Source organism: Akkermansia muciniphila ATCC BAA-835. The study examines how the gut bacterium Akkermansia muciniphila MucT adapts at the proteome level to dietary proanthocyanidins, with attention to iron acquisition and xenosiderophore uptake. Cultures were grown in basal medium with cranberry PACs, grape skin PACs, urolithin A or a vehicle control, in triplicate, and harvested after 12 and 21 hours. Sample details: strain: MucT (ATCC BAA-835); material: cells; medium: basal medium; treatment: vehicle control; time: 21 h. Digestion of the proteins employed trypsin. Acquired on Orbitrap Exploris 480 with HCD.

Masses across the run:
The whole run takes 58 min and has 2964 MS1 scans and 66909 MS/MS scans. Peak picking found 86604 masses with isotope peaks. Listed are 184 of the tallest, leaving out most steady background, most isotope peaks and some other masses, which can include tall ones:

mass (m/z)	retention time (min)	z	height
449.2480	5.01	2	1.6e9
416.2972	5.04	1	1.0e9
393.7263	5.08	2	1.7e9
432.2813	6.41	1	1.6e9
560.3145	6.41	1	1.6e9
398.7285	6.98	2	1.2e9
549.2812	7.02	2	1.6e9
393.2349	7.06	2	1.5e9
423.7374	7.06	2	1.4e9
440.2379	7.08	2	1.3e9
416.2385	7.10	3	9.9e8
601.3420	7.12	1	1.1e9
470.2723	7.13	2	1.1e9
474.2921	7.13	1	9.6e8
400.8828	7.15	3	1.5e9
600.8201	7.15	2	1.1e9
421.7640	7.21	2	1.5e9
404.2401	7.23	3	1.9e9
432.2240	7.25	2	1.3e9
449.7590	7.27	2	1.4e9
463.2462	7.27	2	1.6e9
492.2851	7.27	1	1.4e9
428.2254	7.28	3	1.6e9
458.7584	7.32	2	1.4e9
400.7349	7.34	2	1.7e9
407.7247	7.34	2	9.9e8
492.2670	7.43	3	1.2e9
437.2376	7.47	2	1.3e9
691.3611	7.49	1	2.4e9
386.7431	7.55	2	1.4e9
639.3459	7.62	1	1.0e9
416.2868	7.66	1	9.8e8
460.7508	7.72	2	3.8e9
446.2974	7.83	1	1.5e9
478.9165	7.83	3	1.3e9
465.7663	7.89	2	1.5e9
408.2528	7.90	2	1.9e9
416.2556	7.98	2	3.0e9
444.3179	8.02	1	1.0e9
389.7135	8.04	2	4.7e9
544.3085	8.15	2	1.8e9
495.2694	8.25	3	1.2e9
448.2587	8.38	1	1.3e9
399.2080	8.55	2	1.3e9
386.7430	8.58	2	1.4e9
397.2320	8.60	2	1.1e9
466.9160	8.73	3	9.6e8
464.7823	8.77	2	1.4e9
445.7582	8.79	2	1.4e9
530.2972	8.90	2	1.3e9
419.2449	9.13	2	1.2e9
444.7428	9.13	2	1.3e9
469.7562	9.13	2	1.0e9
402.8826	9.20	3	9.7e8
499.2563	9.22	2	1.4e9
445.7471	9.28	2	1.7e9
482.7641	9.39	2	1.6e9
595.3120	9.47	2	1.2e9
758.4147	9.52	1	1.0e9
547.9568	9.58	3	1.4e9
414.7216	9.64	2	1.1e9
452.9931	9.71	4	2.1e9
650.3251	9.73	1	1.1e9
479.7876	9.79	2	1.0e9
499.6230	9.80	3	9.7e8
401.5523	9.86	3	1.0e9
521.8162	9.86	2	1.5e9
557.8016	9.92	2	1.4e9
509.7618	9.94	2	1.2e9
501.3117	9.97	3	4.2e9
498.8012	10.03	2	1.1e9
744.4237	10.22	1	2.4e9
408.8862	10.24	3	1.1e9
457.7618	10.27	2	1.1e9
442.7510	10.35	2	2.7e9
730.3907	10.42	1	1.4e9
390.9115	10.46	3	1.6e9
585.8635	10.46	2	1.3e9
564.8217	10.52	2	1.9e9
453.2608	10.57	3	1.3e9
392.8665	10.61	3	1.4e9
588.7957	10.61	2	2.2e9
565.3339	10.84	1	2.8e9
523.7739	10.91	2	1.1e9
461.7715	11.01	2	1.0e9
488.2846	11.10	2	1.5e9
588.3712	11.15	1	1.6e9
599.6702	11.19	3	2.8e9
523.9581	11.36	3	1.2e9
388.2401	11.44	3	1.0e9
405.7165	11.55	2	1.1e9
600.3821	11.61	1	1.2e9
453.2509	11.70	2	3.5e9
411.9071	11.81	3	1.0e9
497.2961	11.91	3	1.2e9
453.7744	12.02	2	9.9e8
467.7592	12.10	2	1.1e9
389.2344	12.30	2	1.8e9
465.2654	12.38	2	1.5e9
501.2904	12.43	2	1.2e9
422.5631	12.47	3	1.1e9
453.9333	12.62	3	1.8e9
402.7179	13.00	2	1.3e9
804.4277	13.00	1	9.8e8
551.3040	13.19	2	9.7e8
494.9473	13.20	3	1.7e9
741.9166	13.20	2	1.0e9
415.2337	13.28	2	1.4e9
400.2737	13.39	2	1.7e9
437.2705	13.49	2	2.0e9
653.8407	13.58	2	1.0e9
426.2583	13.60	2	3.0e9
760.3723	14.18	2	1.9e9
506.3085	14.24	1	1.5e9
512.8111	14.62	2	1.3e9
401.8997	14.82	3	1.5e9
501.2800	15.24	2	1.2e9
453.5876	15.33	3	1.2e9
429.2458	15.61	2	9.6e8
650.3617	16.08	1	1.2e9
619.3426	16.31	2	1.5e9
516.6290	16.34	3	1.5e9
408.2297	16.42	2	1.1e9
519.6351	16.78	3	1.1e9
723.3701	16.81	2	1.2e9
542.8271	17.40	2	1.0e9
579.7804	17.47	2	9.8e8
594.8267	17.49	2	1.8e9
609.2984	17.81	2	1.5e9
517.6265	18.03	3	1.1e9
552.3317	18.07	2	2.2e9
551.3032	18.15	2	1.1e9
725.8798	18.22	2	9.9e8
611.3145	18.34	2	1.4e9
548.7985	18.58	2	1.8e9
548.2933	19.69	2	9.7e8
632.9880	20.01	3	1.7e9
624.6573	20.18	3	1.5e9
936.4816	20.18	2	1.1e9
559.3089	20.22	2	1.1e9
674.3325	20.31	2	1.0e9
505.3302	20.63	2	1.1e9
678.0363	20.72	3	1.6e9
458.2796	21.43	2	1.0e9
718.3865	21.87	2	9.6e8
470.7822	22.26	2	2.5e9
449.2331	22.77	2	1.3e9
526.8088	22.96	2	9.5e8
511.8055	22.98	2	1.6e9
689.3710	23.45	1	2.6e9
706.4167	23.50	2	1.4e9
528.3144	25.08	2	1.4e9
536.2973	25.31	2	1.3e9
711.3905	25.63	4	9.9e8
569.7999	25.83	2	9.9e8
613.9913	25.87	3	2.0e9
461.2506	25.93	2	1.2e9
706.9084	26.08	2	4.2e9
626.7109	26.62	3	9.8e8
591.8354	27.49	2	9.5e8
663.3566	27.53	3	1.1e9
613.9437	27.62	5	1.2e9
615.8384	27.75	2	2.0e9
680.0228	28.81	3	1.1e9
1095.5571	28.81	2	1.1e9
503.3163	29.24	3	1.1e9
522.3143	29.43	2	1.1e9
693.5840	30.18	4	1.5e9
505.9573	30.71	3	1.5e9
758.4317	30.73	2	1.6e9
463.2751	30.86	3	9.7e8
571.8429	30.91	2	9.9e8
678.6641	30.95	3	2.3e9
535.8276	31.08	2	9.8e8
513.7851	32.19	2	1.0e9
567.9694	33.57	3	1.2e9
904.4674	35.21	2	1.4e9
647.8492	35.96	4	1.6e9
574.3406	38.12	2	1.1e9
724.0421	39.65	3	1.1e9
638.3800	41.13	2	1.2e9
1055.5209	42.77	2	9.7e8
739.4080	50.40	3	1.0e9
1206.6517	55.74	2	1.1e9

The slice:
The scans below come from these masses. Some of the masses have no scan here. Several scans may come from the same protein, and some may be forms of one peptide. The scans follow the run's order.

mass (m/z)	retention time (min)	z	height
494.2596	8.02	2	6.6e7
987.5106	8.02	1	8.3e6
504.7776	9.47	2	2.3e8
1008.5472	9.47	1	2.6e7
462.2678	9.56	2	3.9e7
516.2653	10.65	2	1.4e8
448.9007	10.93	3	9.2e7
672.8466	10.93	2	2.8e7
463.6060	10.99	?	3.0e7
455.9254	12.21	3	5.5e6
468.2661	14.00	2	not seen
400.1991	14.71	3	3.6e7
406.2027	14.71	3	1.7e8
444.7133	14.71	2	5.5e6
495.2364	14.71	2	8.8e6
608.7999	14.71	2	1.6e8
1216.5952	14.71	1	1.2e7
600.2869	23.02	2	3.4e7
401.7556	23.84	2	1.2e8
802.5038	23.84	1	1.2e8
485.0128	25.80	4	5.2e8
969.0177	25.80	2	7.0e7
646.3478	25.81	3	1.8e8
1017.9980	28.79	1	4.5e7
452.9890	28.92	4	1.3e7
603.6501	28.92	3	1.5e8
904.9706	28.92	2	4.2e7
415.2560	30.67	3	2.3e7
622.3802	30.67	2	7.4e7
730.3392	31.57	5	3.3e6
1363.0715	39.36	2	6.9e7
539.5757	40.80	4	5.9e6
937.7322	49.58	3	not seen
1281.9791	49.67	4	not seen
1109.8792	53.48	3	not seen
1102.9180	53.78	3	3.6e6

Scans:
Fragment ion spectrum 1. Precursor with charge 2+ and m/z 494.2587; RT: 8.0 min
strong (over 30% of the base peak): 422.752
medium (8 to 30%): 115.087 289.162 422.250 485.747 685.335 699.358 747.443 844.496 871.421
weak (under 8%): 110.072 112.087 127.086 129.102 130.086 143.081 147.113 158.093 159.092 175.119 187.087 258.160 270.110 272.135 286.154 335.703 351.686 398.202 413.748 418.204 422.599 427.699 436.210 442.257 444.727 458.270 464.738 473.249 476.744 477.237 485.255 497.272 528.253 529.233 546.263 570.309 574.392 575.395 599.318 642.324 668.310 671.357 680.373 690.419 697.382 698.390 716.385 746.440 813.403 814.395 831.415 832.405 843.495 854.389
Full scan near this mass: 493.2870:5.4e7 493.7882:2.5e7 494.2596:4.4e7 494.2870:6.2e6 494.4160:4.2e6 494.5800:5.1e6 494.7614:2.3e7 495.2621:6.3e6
Possible identities:
* VWRQENR, 0.99
From: 4Fe-4S ferredoxin iron-sulfur binding domain protein (Amuc_0984, B2UQS8)
Ions assigned: imm(R-NH3) 112.087, y1-NH3+ 158.093, imm(W) 159.092, y1+ 175.119, a2+ 258.160, y2-NH3+ 272.135, b2+ 286.154, y2+ 289.162, y5++ 351.686, b6-H2O++ 398.202, y3+ 418.204, y6-NH3++ 436.210, b3+ 442.257, y6++ 444.727, precursor-H2O++ 485.255, precursor-NH3++ 485.747, y4-H2O+ 528.253, y4-NH3+ 529.233, y4+ 546.263, b4+ 570.309, y5-NH3+ 685.335, b5+ 699.358, b6+ 813.403, y6-NH3+ 871.421

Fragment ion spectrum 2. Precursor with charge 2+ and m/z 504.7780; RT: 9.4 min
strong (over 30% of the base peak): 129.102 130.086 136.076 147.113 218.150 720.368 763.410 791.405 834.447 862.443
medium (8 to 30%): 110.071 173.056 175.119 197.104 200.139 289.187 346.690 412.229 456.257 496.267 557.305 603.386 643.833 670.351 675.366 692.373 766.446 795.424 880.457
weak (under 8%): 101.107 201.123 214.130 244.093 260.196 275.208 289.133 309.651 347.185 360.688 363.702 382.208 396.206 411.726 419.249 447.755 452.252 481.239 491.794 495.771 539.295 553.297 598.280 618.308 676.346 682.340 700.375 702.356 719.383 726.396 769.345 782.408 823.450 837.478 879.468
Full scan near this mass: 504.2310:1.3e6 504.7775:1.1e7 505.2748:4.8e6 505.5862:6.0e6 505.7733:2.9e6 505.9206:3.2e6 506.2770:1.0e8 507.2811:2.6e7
Possible identities:
* GRIETYAAK, 0.99
From: 4Fe-4S ferredoxin iron-sulfur binding domain protein (Amuc_0984, B2UQS8)
Ions assigned: imm(K) 101.107, y1-H2O+ 129.102, y1-NH3+ 130.086, imm(Y) 136.076, y1+ 147.113, b2-NH3+ 197.104, y2-H2O+ 200.139, y2-NH3+ 201.123, b2+ 214.130, y2+ 218.150, y3+ 289.187, b6++ 360.688, b7++ 396.206, y4+ 452.252, b4+ 456.257, precursor-H2O++ 495.771, precursor-NH3++ 496.267, b5-H2O+ 539.295, y5+ 553.297, b5+ 557.305, y6+ 682.340, a6+ 692.373, b6-H2O+ 702.356, b6+ 720.368, a7+ 763.410, b7+ 791.405, y7+ 795.424, a8+ 834.447, b8+ 862.443

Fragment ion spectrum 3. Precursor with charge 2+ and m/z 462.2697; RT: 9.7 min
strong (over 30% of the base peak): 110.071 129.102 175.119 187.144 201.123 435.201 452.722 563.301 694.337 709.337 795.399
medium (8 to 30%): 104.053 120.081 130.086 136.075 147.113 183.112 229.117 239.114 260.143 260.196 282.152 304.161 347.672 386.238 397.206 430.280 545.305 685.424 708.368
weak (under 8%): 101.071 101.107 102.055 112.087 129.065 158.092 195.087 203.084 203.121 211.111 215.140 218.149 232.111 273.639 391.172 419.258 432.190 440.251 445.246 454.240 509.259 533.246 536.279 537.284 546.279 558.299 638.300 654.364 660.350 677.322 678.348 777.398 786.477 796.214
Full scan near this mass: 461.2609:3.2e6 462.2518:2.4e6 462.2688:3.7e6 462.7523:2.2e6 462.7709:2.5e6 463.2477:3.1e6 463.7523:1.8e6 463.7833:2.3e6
Possible identities:
* HTPTGIAVK, 0.90
From: Peptide chain release factor (Amuc_1739, B2UMK1)
Ions assigned: imm(K) 101.107, imm(H) 110.071, y1-H2O+ 129.102, y1-NH3+ 130.086, y1+ 147.113, b2+ 239.114, b6++ 304.161, b7-H2O+ 660.350, b7+ 678.348, y7+ 685.424, y8+ 786.477

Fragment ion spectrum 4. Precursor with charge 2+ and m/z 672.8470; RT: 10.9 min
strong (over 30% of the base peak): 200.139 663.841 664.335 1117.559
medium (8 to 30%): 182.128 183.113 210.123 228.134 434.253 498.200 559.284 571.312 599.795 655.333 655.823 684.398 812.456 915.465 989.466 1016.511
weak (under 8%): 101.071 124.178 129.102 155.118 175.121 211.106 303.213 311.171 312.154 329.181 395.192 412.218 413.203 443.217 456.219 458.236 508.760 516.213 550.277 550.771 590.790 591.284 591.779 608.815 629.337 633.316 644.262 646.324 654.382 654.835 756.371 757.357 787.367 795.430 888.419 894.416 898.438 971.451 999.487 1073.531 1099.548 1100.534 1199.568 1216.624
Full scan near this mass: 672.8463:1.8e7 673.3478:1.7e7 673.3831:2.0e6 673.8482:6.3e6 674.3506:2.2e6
Possible identities:
* QVTTCQLHMRK, 0.99
From: 4Fe-4S ferredoxin iron-sulfur binding domain protein (Amuc_0984, B2UQS8)
Ions assigned: a1+ 101.071, y1-H2O+ 129.102, a2+ 200.139, b2-H2O+ 210.123, b2-NH3+ 211.106, b2+ 228.134, y2+ 303.213, b3-H2O+ 311.171, b3-NH3+ 312.154, b3+ 329.181, b4-H2O+ 412.218, b4-NH3+ 413.203, y3+ 434.253, b8++ 456.219, y7++ 458.236, y8++ 508.760, b5-NH3+ 516.213, y9-H2O++ 550.277, y9-NH3++ 550.771, y9++ 559.284, y4+ 571.312, b10-H2O++ 590.790, b10-NH3++ 591.284, b10++ 599.795, y10++ 608.815, precursor-H2O++ 663.841, precursor-NH3++ 664.335, y5+ 684.398, b7-H2O+ 756.371, b7-NH3+ 757.357, y6-NH3+ 795.430, y6+ 812.456, b8-NH3+ 894.416, y7-NH3+ 898.438, y7+ 915.465, y8-NH3+ 999.487, y8+ 1016.511, y9-H2O+ 1099.548, y9-NH3+ 1100.534, y9+ 1117.559, y10+ 1216.624

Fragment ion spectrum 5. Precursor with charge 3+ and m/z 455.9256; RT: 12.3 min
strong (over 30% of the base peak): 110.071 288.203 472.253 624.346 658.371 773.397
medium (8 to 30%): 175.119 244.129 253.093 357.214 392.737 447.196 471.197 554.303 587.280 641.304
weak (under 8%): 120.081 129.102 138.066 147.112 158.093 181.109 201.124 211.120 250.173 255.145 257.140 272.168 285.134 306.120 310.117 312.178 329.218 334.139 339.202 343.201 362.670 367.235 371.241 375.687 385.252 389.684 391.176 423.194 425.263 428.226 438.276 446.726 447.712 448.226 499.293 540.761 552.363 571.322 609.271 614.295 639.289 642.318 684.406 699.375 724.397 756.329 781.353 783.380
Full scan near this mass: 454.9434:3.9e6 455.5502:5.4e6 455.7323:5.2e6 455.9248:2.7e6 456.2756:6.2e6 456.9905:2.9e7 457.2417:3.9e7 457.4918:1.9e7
Possible identities:
* RKEIDGLEIHR, 0.98
From: Glycosyl transferase group 1 (Amuc_0759, B2UQ60)
Ions assigned: imm(H) 110.071, y1-NH3+ 158.093, y1+ 175.119, y2+ 312.178, y3+ 425.263, y4+ 554.303, b5-H2O+ 624.346, b6+ 699.375, y6+ 724.397
Likely co-fragmented peptide: HFADIGHDPAER, charge 3, m/z 455.55; its peaks: b2+ 285.134, b4+ 471.197, y4+ 472.253, y5+ 587.280, b6+ 641.304, y7+ 781.353

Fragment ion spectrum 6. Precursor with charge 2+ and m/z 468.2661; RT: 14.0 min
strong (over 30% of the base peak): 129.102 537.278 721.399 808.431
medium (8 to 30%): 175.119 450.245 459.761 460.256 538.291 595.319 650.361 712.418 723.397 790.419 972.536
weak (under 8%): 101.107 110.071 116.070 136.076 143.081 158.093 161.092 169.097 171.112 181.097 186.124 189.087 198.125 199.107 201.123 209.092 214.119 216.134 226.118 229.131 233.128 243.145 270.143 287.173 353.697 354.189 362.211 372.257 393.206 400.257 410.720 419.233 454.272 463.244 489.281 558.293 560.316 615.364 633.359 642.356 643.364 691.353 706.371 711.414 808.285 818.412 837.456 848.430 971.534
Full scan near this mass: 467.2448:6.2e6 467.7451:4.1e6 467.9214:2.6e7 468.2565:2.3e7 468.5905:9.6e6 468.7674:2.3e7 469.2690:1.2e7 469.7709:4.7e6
Possible identities: unknown

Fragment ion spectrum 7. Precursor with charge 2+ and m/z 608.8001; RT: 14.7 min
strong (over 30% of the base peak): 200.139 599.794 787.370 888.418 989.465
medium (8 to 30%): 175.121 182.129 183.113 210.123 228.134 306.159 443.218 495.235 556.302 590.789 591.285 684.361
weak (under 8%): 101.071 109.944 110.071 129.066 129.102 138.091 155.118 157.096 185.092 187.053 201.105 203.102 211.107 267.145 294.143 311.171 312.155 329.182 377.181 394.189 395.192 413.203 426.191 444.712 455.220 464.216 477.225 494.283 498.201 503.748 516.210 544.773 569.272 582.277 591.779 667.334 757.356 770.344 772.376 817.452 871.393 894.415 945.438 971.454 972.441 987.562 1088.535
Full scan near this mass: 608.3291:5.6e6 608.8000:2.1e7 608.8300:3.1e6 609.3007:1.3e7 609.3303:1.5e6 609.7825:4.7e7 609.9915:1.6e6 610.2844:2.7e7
Against scan 4, this peptide measures about 128.09 Da lighter. Recurring here: that scan's b2+ and b3+. Shifted by that mass: scan 4's y2+ to 175.121 (y1+ here), y3+ to 306.159 (y2+ here), y4+ to 443.218 (y3+ here), y5+ to 556.302 (y4+ here), y6+ to 684.361 (y5+ here).
Possible identities:
* QVTTCQLHMR, 0.99
From: 4Fe-4S ferredoxin iron-sulfur binding domain protein (Amuc_0984, B2UQS8)
Ions assigned: a1+ 101.071, imm(H) 110.071, y1+ 175.121, internal TT-H2O 185.092, a2+ 200.139, internal TT 203.102, b2-H2O+ 210.123, b2-NH3+ 211.107, b2+ 228.134, y2+ 306.159, b3-H2O+ 311.171, b3-NH3+ 312.155, b3+ 329.182, y6++ 394.189, b4-NH3+ 413.203, y3-NH3+ 426.191, y3+ 443.218, y7++ 444.712, y8++ 495.235, b5-NH3+ 516.210, y9++ 544.773, y4+ 556.302, precursor-H2O++ 599.794, y5-NH3+ 667.334, y5+ 684.361, b7-NH3+ 757.356, y6-NH3+ 770.344, y6+ 787.370, y7-NH3+ 871.393, y7+ 888.418, b8-NH3+ 894.415, y8-H2O+ 971.454, y8-NH3+ 972.441, y8+ 989.465, y9+ 1088.535

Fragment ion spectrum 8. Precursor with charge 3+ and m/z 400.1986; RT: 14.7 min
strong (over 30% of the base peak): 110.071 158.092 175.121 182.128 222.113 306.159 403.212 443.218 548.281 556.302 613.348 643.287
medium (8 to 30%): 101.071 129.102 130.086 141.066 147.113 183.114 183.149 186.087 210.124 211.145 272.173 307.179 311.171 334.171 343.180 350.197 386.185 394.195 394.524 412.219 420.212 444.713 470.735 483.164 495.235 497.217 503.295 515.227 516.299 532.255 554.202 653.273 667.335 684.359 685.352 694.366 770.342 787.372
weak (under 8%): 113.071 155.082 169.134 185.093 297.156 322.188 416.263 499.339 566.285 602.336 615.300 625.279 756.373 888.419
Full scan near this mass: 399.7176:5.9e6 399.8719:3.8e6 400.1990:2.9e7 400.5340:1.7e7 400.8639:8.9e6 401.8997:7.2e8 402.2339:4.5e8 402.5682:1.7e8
Against scan 7, the neutral mass is about 18.01 Da lighter. The peaks in common include scan 7's y1+, y2+, y3+, y4+, y5+, y6+, y7+ and y7++. Shifted by that mass: that scan's b3+ to 311.171.
Possible identities:
* QVT(-18.01)TCQLHMR, 0.55
From: 4Fe-4S ferredoxin iron-sulfur binding domain protein (Amuc_0984, B2UQS8), if the peptide is right
Ions assigned: a1+ 101.071, imm(H) 110.071, y1-NH3+ 158.092, y1+ 175.121, internal VT(-18.01) 183.114, internal T(-18.01)T 185.093, b2-H2O+ 210.124, y3++ 222.113, y2+ 306.159, b3+ 311.171, y5-NH3++ 334.171, precursor-NH3+++ 394.524, b4+ 412.219, y3+ 443.218, y7++ 444.713, b5-H2O+ 497.217, b5+ 515.227, y4+ 556.302, b6-H2O+ 625.279, b6+ 643.287, y5-NH3+ 667.335, y5+ 684.359, b7+ 756.373, y6-NH3+ 770.342, y6+ 787.372, y7+ 888.419

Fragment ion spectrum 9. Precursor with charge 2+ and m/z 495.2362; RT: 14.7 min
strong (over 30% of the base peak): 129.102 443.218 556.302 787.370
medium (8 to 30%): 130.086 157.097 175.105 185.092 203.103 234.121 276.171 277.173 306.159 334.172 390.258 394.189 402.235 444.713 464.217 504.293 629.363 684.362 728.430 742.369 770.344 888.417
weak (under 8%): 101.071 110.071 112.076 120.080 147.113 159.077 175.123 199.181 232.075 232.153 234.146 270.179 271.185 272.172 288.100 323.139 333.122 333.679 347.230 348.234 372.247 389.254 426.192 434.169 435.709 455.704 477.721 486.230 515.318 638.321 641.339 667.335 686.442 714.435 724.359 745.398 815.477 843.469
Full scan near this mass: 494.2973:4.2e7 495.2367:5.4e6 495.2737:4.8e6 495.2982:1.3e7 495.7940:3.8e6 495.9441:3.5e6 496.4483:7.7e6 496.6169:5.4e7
Compared with scan 7, this peptide measures about 227.13 Da lighter. The two peak together, so the shorter may have broken off the longer in the ion source. The peaks in common include scan 7's y2+, y3+, y4+, y5+, y6+, y6++, y7+ and y7++.
Possible identities:
* TTCQLHMR, 0.99
From: 4Fe-4S ferredoxin iron-sulfur binding domain protein (Amuc_0984, B2UQS8)
Ions assigned: imm(Q) 101.071, imm(H) 110.071, a2+ 175.105, b2-H2O+ 185.092, b2+ 203.103, internal CQ 232.075, b3-H2O+ 288.100, y2+ 306.159, internal TCQ 333.122, y5-NH3++ 334.172, y6++ 394.189, y3-NH3+ 426.192, b4+ 434.169, y7-H2O++ 435.709, y3+ 443.218, y7++ 444.713, precursor-H2O++ 486.230, y4+ 556.302, y5-NH3+ 667.335, y5+ 684.362, y6-NH3+ 770.344, y6+ 787.370, y7+ 888.417

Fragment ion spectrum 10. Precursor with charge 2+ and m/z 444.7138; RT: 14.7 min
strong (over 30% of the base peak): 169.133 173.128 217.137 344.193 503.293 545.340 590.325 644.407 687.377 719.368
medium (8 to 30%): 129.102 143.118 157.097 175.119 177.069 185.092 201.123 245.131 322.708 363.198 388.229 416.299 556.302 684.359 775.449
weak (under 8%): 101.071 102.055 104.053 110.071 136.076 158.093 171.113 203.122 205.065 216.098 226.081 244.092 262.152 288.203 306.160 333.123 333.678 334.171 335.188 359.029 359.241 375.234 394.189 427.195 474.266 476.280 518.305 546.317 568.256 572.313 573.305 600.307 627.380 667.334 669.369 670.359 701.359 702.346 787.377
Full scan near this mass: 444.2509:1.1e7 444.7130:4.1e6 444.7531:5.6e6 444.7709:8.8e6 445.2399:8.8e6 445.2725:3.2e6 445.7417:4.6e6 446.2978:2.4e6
Against scan 9, the neutral mass is about 101.04 Da lighter. The two peak together, so the shorter may have broken off the longer in the ion source. Shared peaks include scan 9's y2+, y4+, y5+, y6+ and y6++. Shifted by that mass: that scan's b4+ to 333.123 (b3+ here).
Possible identities:
* TCQLHMR, 0.65
From: 4Fe-4S ferredoxin iron-sulfur binding domain protein (Amuc_0984, B2UQS8), if the peptide is right
Ions assigned: imm(Q) 101.071, imm(M) 104.053, imm(H) 110.071, y1-NH3+ 158.093, y1+ 175.119, a2+ 177.069, b2+ 205.065, y2+ 306.160, b3+ 333.123, y5-NH3++ 334.171, y6++ 394.189, y4+ 556.302, y5-NH3+ 667.334, y5+ 684.359, y6+ 787.377

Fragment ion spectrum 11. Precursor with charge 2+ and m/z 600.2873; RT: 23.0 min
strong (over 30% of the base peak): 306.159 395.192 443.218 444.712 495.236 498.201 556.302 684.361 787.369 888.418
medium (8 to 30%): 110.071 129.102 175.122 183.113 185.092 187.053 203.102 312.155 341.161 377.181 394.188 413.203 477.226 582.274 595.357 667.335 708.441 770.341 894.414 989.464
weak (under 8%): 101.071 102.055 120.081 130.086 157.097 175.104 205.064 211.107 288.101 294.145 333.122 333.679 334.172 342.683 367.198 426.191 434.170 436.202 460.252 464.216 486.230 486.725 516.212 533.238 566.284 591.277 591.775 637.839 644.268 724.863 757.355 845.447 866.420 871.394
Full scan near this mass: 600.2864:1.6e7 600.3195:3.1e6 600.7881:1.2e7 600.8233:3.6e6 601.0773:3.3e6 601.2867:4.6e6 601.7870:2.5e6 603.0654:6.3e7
Compared with scan 7, the neutral mass is about 17.03 Da lighter. Shared peaks include scan 7's y4+, y5+, y6+, y6++, y7+, y7++, y8+ and y8++. Moved by the same mass: that scan's b2+ to 211.107, b3+ to 312.155.
Possible identities:
* (-17.03)-QVTTCQLHMR, 0.99
From: 4Fe-4S ferredoxin iron-sulfur binding domain protein (Amuc_0984, B2UQS8)
Ions assigned: imm(Q) 101.071, imm(H) 110.071, y1+ 175.122, a2+ 183.113, internal TT-H2O 185.092, internal TC-H2O 187.053, internal TT 203.102, internal TC 205.064, b2+ 211.107, b3-H2O+ 294.145, y2+ 306.159, b3+ 312.155, internal TCQ 333.122, y5-NH3++ 334.172, y5++ 342.683, y6++ 394.188, b4-H2O+ 395.192, b4+ 413.203, y3-NH3+ 426.191, internal TTCQ 434.170, y7-NH3++ 436.202, y3+ 443.218, y7++ 444.712, y8-H2O++ 486.230, y8-NH3++ 486.725, y8++ 495.236, b5-H2O+ 498.201, b5+ 516.212, y4+ 556.302, precursor-H2O++ 591.277, precursor-NH3++ 591.775, b6+ 644.268, y5-NH3+ 667.335, y5+ 684.361, b7+ 757.355, y6-NH3+ 770.341, y6+ 787.369, a8+ 866.420, y7-NH3+ 871.394, y7+ 888.418, b8+ 894.414, y8+ 989.464

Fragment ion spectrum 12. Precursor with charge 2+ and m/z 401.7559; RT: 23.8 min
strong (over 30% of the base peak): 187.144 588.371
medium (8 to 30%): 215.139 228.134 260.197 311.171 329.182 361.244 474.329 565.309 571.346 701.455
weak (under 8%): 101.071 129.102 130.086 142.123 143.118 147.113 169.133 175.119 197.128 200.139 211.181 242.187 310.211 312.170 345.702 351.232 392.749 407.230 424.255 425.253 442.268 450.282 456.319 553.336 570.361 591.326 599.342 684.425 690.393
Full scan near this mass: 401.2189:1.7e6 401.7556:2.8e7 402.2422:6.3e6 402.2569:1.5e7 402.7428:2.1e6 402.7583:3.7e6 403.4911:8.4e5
Possible identities:
* TLNLTLK, 0.99
From: 4Fe-4S ferredoxin iron-sulfur binding domain protein (Amuc_0984, B2UQS8)
Ions assigned: y1-H2O+ 129.102, y1-NH3+ 130.086, y1+ 147.113, a2+ 187.144, b2-H2O+ 197.128, internal LN-CO 200.139, b2+ 215.139, internal LN 228.134, y2-H2O+ 242.187, y2+ 260.197, b3-H2O+ 311.171, b3+ 329.182, y6++ 351.232, y3+ 361.244, precursor-H2O++ 392.749, b4-H2O+ 424.255, b4+ 442.268, y4-H2O+ 456.319, y4+ 474.329, y5-H2O+ 570.361, y5-NH3+ 571.346, y5+ 588.371, y6-NH3+ 684.425, y6+ 701.455

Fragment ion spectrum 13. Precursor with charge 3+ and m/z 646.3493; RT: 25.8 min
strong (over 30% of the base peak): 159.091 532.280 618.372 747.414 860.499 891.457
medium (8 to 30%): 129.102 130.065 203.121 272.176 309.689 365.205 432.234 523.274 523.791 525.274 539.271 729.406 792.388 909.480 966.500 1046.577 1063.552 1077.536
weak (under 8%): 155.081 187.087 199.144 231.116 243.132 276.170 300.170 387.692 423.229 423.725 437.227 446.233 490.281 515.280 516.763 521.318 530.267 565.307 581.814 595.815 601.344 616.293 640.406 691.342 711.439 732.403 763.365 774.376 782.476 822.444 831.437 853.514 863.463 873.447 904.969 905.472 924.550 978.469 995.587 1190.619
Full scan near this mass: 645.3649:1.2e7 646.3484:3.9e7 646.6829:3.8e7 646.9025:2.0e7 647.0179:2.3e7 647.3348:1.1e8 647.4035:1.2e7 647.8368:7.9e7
Possible identities:
* KFKDGDTVWIEPFRAK, 0.99
From: 4Fe-4S ferredoxin iron-sulfur binding domain protein (Amuc_0984, B2UQS8)
Ions assigned: y1-H2O+ 129.102, imm(W) 159.091, internal IE 243.132, internal WI-CO 272.176, b2+ 276.170, internal WI 300.170, y5++ 309.689, y6-H2O++ 365.205, b7-H2O++ 387.692, b8-H2O++ 437.227, b8++ 446.233, y8-NH3++ 515.280, y4+ 521.318, y8++ 523.791, b9-H2O++ 530.267, b9++ 539.271, b10++ 595.815, y5-NH3+ 601.344, y5+ 618.372, b6+ 691.342, y6-H2O+ 729.406, y6+ 747.414, b7-H2O+ 774.376, b7+ 792.388, y14++ 831.437, y7+ 860.499, a8+ 863.463, b8-H2O+ 873.447, b8+ 891.457, y15++ 904.969, y15++ isotope 905.472, y8+ 1046.577, b9+ 1077.536, b10+ 1190.619
Likely co-fragmented peptide: VVVAAAAAPVSLPK, charge 2, m/z 646.90; its peaks: b2+ 199.144, y6+ 640.406, y7+ 711.439, y8+ 782.476, y9+ 853.514, y10+ 924.550, y11+ 995.587

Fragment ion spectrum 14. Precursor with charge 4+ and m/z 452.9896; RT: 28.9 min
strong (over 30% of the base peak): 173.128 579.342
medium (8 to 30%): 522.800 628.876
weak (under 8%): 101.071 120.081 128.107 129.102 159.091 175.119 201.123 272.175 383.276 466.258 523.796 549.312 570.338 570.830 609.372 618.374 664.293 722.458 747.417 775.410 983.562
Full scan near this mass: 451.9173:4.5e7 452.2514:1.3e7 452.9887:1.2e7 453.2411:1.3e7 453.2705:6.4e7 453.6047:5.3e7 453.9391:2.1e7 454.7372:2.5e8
Against scan 13, this peptide measures about 128.10 Da lighter. Recurring here: that scan's y5+, y6+ and y8++. Moved by the same mass: that scan's b7+ to 664.293 (b6+ here).
Possible identities:
* FKDGDTVWIEPFRAK, 0.90
From: 4Fe-4S ferredoxin iron-sulfur binding domain protein (Amuc_0984, B2UQS8)
Ions assigned: imm(F) 120.081, y1-H2O+ 129.102, imm(W) 159.091, y2-NH3+ 201.123, y8++ 523.796, y5+ 618.374, b6+ 664.293, y6+ 747.417

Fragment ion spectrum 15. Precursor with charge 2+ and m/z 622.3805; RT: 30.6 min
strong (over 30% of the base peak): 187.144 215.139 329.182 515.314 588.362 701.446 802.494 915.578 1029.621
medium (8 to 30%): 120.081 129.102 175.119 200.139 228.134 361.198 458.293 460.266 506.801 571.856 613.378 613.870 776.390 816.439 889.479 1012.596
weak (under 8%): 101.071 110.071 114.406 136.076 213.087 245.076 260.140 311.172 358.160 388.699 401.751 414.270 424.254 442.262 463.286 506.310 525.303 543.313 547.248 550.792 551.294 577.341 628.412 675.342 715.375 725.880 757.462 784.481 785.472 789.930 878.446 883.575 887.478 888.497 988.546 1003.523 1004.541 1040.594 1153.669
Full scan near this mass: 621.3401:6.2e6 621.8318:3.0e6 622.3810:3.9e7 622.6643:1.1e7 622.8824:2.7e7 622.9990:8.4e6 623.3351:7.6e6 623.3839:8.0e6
Relative to scan 12, the neutral mass is about 441.25 Da heavier. The peaks in common include scan 12's b2+, b3+ and b4+. Moved by the same mass: scan 12's y1+ to 588.362 (y4+ here), y2+ to 701.446 (y5+ here), y3+ to 802.494 (y6+ here), y4+ to 915.578 (y7+ here), y5+ to 1029.621 (y8+ here).
Possible identities:
* TLNLTLKVWR, 0.99
From: 4Fe-4S ferredoxin iron-sulfur binding domain protein (Amuc_0984, B2UQS8)
Ions assigned: y1+ 175.119, a2+ 187.144, internal LN-CO 200.139, b2+ 215.139, internal LN 228.134, b3-H2O+ 311.172, b3+ 329.182, y2+ 361.198, y6++ 401.751, a4+ 414.270, b4-H2O+ 424.254, b4+ 442.262, y7++ 458.293, y3+ 460.266, y8-H2O++ 506.310, y8-NH3++ 506.801, y8++ 515.314, b5-H2O+ 525.303, b5+ 543.313, y9++ 571.856, y4+ 588.362, precursor-H2O++ 613.378, precursor-NH3++ 613.870, y5+ 701.446, y6-NH3+ 785.472, y6+ 802.494, y7+ 915.578, y8-NH3+ 1012.596, y8+ 1029.621
Likely co-fragmented peptide: AAPDMELAGIVR, charge 2, m/z 621.83; its peaks: y6+ 628.412, y7+ 757.462, y8+ 888.497, y9+ 1003.523

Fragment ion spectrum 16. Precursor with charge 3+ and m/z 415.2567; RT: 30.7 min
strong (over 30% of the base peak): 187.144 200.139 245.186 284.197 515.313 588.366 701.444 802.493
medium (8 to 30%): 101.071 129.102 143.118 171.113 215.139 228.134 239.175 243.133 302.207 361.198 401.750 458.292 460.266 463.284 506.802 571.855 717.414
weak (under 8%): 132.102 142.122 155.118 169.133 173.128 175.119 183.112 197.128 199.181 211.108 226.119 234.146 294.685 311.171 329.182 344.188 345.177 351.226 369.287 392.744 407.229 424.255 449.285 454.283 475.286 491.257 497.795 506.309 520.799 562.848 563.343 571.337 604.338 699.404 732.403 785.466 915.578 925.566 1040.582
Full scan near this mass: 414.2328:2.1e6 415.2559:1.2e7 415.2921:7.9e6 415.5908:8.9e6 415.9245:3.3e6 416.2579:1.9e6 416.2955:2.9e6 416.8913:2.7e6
Same neutral mass as scan 15, at another charge and at about the same time. Shared peaks include that scan's y4+, y5+, y6+, y6++, y7+, y7++, y8++ and y9++.
Possible identities:
* TLNLTLKVWR, 0.99
From: 4Fe-4S ferredoxin iron-sulfur binding domain protein (Amuc_0984, B2UQS8)
Ions assigned: y1+ 175.119, a2+ 187.144, b2-H2O+ 197.128, internal LN-CO 200.139, b2+ 215.139, internal LN 228.134, y4++ 294.685, b3-H2O+ 311.171, b3+ 329.182, y5++ 351.226, y2+ 361.198, y6++ 401.750, b4-H2O+ 424.255, y7-H2O++ 449.285, y7++ 458.292, y3+ 460.266, y8-H2O++ 506.309, y8-NH3++ 506.802, y8++ 515.313, y9-H2O++ 562.848, y9-NH3++ 563.343, y4-NH3+ 571.337, y9++ 571.855, y4+ 588.366, y5+ 701.444, y6-NH3+ 785.466, y6+ 802.493, y7+ 915.578

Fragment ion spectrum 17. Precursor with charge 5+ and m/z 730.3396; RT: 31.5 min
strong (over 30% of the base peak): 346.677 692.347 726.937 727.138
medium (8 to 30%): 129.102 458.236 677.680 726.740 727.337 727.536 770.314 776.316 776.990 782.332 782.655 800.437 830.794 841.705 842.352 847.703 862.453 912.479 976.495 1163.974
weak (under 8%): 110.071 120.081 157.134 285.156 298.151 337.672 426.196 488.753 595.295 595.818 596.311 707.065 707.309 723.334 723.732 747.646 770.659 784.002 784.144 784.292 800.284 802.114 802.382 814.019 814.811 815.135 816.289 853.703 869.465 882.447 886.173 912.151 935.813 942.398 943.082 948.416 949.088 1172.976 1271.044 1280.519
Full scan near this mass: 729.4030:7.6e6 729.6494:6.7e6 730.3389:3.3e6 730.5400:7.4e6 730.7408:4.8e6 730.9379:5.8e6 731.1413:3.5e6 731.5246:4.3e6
Possible identities:
* EGKEPIHFDHDCREGICGMCSLTINGIPHGPER, 0.90
From: 4Fe-4S ferredoxin iron-sulfur binding domain protein (Amuc_0984, B2UQS8)
Ions assigned: imm(H) 110.071, imm(F) 120.081, internal ING 285.156, y5++ 298.151, y6-H2O++ 337.672, y6++ 346.677, b4-H2O+ 426.196, y4+ 458.236, y9++ 488.753, y5+ 595.295, y11++ 595.818, y6+ 692.347, precursor-H2O^5 726.740, precursor-NH3^5 726.937, precursor-NH3^5 isotope 727.138, precursor-NH3^5 2nd isotope 727.337, precursor-NH3^5 3rd isotope 727.536, b23+++ 853.703, y8+ 862.453, b26+++ 948.416, y9+ 976.495, b21-H2O++ 1163.974, b21++ 1172.976, b23-H2O++ 1271.044

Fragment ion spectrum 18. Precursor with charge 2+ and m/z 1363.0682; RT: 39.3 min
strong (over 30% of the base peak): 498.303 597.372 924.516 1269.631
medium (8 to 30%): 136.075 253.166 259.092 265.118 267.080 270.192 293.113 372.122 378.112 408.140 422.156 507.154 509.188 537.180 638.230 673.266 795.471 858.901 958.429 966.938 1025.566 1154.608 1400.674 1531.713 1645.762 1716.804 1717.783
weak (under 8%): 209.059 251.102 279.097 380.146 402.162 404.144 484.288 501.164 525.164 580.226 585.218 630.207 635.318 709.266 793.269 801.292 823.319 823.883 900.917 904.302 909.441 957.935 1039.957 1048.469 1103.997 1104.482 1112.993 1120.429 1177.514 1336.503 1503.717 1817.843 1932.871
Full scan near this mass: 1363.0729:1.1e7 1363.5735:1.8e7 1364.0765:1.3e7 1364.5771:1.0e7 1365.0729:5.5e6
Possible identities:
* IRLDVPTETEDMMNATDYEEYCS, 0.99
From: Glycine cleavage system H protein (gcvH, B2UNH3)
Ions assigned: imm(Y) 136.075, y2+ 209.059, internal DY-CO 251.102, b2-NH3+ 253.166, internal EE 259.092, internal YE-CO 265.118, internal YC 267.080, b2+ 270.192, internal DY 279.097, internal YE 293.113, y3+ 372.122, internal TDY 380.146, internal NATD 402.162, internal YEE-H2O 404.144, internal DYE 408.140, internal YEE 422.156, internal RLDV 484.288, b4+ 498.303, y4+ 501.164, internal EDMM 507.154, internal TDYE 509.188, internal EEYC 525.164, internal DYEE 537.180, internal YEEY 585.218, b5+ 597.372, y5+ 630.207, b11++ 635.318, internal PTETED 673.266, y6+ 793.269, b7+ 795.471, b15++ 858.901, b16-NH3++ 900.917, b8+ 924.516, b17-H2O++ 957.935, b17-NH3++ 958.429, b17++ 966.938, b9+ 1025.566, b18-NH3++ 1039.957, b18++ 1048.469, b19-NH3++ 1104.482, b19++ 1112.993, b10+ 1154.608, b20++ 1177.514, b11+ 1269.631, b12+ 1400.674, a13+ 1503.717, b13+ 1531.713, b14+ 1645.762, b15+ 1716.804, b16+ 1817.843, b17+ 1932.871

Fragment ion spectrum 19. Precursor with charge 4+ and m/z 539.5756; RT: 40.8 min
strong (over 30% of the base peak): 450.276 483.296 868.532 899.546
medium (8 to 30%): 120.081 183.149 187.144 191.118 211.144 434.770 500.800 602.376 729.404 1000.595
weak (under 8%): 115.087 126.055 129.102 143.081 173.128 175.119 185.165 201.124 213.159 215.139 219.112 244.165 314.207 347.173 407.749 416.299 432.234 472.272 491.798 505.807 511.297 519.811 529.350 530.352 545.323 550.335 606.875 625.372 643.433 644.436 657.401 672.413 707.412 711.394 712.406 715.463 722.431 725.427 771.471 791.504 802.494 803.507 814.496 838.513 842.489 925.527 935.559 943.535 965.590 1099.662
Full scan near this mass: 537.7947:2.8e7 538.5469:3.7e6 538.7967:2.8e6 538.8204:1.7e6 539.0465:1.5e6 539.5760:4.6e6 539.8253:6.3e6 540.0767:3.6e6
Possible identities:
* AFGRIPSLTLVTPSLWLKR, 0.99
From: Glycosyl transferase group 1 (Amuc_0759, B2UQ60)
Ions assigned: imm(F) 120.081, internal SL-CO 173.128, y1+ 175.119, internal IP-CO 183.149, internal LV-CO 185.165, internal LT-CO 187.144, a2+ 191.118, internal SL 201.124, internal IP 211.144, internal LV 213.159, internal LT 215.139, b2+ 219.112, internal TLV 314.207, y3+ 416.299, b4+ 432.234, y7++ 450.276, b9++ 472.272, y8-H2O++ 491.798, y8++ 500.800, b10-H2O++ 519.811, b5+ 545.323, y9++ 550.335, y4+ 602.376, y10++ 606.875, y11++ 657.401, b7-H2O+ 711.394, b14-NH3++ 712.406, y5+ 715.463, b7+ 729.404, y6+ 802.494, a8+ 814.496, b8+ 842.489, y7+ 899.546, b9-H2O+ 925.527, b9+ 943.535, y8+ 1000.595, y9+ 1099.662

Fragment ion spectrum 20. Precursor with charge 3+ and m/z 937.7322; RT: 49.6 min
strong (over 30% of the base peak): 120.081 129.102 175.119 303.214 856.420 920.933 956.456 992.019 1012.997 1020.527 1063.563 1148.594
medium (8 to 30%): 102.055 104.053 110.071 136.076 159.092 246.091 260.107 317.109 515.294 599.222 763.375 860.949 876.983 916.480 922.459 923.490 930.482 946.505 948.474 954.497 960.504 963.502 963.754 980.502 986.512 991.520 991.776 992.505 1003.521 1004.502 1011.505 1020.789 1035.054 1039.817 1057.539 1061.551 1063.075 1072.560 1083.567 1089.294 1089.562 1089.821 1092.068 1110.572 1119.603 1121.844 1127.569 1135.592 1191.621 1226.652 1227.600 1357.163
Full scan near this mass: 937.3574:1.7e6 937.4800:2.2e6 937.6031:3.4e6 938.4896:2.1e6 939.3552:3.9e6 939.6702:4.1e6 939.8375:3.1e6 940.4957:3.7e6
Possible identities: not identified

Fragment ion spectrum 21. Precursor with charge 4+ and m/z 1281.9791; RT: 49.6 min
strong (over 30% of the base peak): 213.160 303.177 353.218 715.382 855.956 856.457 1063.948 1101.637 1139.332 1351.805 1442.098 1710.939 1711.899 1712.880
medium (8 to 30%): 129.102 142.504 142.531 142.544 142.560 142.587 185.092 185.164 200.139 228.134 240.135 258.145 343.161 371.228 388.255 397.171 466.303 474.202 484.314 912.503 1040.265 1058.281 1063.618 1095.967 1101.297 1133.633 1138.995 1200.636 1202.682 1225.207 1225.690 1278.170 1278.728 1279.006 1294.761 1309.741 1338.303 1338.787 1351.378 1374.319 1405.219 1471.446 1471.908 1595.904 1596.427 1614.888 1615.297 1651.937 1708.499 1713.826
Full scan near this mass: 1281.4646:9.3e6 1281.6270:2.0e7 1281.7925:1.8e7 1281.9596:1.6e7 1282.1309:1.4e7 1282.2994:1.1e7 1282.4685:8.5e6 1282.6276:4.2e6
Possible identities: unassigned

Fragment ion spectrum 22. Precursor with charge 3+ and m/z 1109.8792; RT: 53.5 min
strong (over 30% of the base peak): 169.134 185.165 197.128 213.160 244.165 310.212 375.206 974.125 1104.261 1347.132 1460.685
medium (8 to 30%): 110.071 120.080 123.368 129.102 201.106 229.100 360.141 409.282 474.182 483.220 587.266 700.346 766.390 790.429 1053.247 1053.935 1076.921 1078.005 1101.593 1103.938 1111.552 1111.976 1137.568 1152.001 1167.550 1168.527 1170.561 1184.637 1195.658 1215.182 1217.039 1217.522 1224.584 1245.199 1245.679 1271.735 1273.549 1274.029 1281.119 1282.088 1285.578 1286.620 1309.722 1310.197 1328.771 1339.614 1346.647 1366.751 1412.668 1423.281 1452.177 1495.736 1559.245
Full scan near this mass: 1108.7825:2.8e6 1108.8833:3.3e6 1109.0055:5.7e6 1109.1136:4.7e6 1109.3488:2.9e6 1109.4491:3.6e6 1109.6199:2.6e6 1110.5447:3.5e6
Possible identities: unidentified

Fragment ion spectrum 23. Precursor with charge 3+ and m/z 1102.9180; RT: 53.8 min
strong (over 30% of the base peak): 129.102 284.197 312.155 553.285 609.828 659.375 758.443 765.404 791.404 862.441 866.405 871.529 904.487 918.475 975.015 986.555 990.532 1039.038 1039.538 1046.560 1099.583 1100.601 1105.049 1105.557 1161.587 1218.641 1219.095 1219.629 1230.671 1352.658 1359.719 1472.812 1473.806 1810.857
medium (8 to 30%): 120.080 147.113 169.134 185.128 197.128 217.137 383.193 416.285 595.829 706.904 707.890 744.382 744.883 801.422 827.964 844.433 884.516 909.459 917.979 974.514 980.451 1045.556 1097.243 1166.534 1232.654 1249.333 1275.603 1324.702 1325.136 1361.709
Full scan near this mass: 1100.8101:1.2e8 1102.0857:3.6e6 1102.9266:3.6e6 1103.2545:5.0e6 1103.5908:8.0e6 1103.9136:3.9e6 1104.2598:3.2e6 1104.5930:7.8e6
Compared with scan 2, this peptide measures about 2298.19 Da heavier. Recurring here: scan 2's b7+, b8+ and y1+.
Possible identities:
* GRIETYAAKDIPVDASFLEMLDIVNEGLVK, 0.99
From: 4Fe-4S ferredoxin iron-sulfur binding domain protein (Amuc_0984, B2UQS8)
Ions assigned: imm(F) 120.080, y1-H2O+ 129.102, y1+ 147.113, internal PV-CO 169.134, internal PV 197.128, internal PVD 312.155, internal PVDA 383.193, y4+ 416.285, b10++ 553.285, b11++ 609.828, y6+ 659.375, b13++ 707.890, y7+ 758.443, b14++ 765.404, b7+ 791.404, y14-H2O++ 801.422, b16++ 844.433, b8+ 862.441, y8+ 871.529, b17-NH3++ 909.459, b17++ 917.979, b17++ isotope 918.475, b18++ 974.514, b18++ isotope 975.015, y9+ 986.555, b9+ 990.532, b19++ 1039.038, b19++ isotope 1039.538, precursor-NH3+++ 1097.243, b10+ 1105.557, b11+ 1218.641, y11+ 1230.671, b24++ 1324.702, y12+ 1359.719, y13+ 1472.812, y13+ isotope 1473.806

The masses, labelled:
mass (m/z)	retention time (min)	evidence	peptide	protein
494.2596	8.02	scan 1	VWRQENR	4Fe-4S ferredoxin iron-sulfur binding domain protein (B2UQS8)
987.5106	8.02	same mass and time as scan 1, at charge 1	VWRQENR	4Fe-4S ferredoxin iron-sulfur binding domain protein (B2UQS8)
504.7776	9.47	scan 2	GRIETYAAK	4Fe-4S ferredoxin iron-sulfur binding domain protein (B2UQS8)
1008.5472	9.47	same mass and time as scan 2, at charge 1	GRIETYAAK	4Fe-4S ferredoxin iron-sulfur binding domain protein (B2UQS8)
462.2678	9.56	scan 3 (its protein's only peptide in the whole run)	HTPTGIAVK	Peptide chain release factor (B2UMK1) (rests on one peptide)
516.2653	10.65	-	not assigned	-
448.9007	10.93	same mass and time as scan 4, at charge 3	QVTTCQLHMRK	4Fe-4S ferredoxin iron-sulfur binding domain protein (B2UQS8)
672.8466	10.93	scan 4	QVTTCQLHMRK	4Fe-4S ferredoxin iron-sulfur binding domain protein (B2UQS8)
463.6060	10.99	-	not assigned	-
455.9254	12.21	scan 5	RKEIDGLEIHR	Glycosyl transferase group 1 (B2UQ60)
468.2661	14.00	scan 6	not assigned	-
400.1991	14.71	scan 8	QVT(-18.01)TCQLHMR (uncertain)	4Fe-4S ferredoxin iron-sulfur binding domain protein (B2UQS8), if the peptide is right
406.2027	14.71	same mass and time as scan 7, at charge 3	QVTTCQLHMR	4Fe-4S ferredoxin iron-sulfur binding domain protein (B2UQS8)
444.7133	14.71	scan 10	TCQLHMR (uncertain)	4Fe-4S ferredoxin iron-sulfur binding domain protein (B2UQS8), if the peptide is right
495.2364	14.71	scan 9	TTCQLHMR	4Fe-4S ferredoxin iron-sulfur binding domain protein (B2UQS8)
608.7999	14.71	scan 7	QVTTCQLHMR	4Fe-4S ferredoxin iron-sulfur binding domain protein (B2UQS8)
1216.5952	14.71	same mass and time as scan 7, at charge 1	QVTTCQLHMR	4Fe-4S ferredoxin iron-sulfur binding domain protein (B2UQS8)
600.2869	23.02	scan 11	(-17.03)-QVTTCQLHMR	4Fe-4S ferredoxin iron-sulfur binding domain protein (B2UQS8)
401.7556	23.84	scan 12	TLNLTLK	4Fe-4S ferredoxin iron-sulfur binding domain protein (B2UQS8)
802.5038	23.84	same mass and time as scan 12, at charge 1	TLNLTLK	4Fe-4S ferredoxin iron-sulfur binding domain protein (B2UQS8)
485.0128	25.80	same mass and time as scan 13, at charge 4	KFKDGDTVWIEPFRAK	4Fe-4S ferredoxin iron-sulfur binding domain protein (B2UQS8)
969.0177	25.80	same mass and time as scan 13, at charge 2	KFKDGDTVWIEPFRAK	4Fe-4S ferredoxin iron-sulfur binding domain protein (B2UQS8)
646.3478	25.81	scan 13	KFKDGDTVWIEPFRAK	4Fe-4S ferredoxin iron-sulfur binding domain protein (B2UQS8)
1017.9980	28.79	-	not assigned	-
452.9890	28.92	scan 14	FKDGDTVWIEPFRAK	4Fe-4S ferredoxin iron-sulfur binding domain protein (B2UQS8)
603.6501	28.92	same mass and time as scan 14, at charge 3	FKDGDTVWIEPFRAK	4Fe-4S ferredoxin iron-sulfur binding domain protein (B2UQS8)
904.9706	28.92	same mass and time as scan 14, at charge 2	FKDGDTVWIEPFRAK	4Fe-4S ferredoxin iron-sulfur binding domain protein (B2UQS8)
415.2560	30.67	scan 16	TLNLTLKVWR	4Fe-4S ferredoxin iron-sulfur binding domain protein (B2UQS8)
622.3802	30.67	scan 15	TLNLTLKVWR	4Fe-4S ferredoxin iron-sulfur binding domain protein (B2UQS8)
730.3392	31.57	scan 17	EGKEPIHFDHDCREGICGMCSLTINGIPHGPER	4Fe-4S ferredoxin iron-sulfur binding domain protein (B2UQS8)
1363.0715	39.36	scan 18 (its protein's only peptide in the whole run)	IRLDVPTETEDMMNATDYEEYCS	gcvH (rests on one peptide)
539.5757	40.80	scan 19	AFGRIPSLTLVTPSLWLKR	Glycosyl transferase group 1 (B2UQ60)
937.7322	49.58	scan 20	not assigned	-
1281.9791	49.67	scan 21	not assigned	-
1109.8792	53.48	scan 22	not assigned	-
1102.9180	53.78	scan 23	GRIETYAAKDIPVDASFLEMLDIVNEGLVK	4Fe-4S ferredoxin iron-sulfur binding domain protein (B2UQS8)

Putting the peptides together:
- Scans 1, 2, 4, 7, 9, 11, 12, 13, 14, 15, 16, 17 and 23: 11 peptides of 4Fe-4S ferredoxin iron-sulfur binding domain protein (Amuc_0984, B2UQS8). These scans cover residues 4-17 and 21-109 of its 255 residues. Scans 8 and 10 may belong here too.
- Scans 5 and 19: 2 peptides of Glycosyl transferase group 1 (Amuc_0759, B2UQ60). These scans cover residues 45-55 and 182-200 of its 424 residues.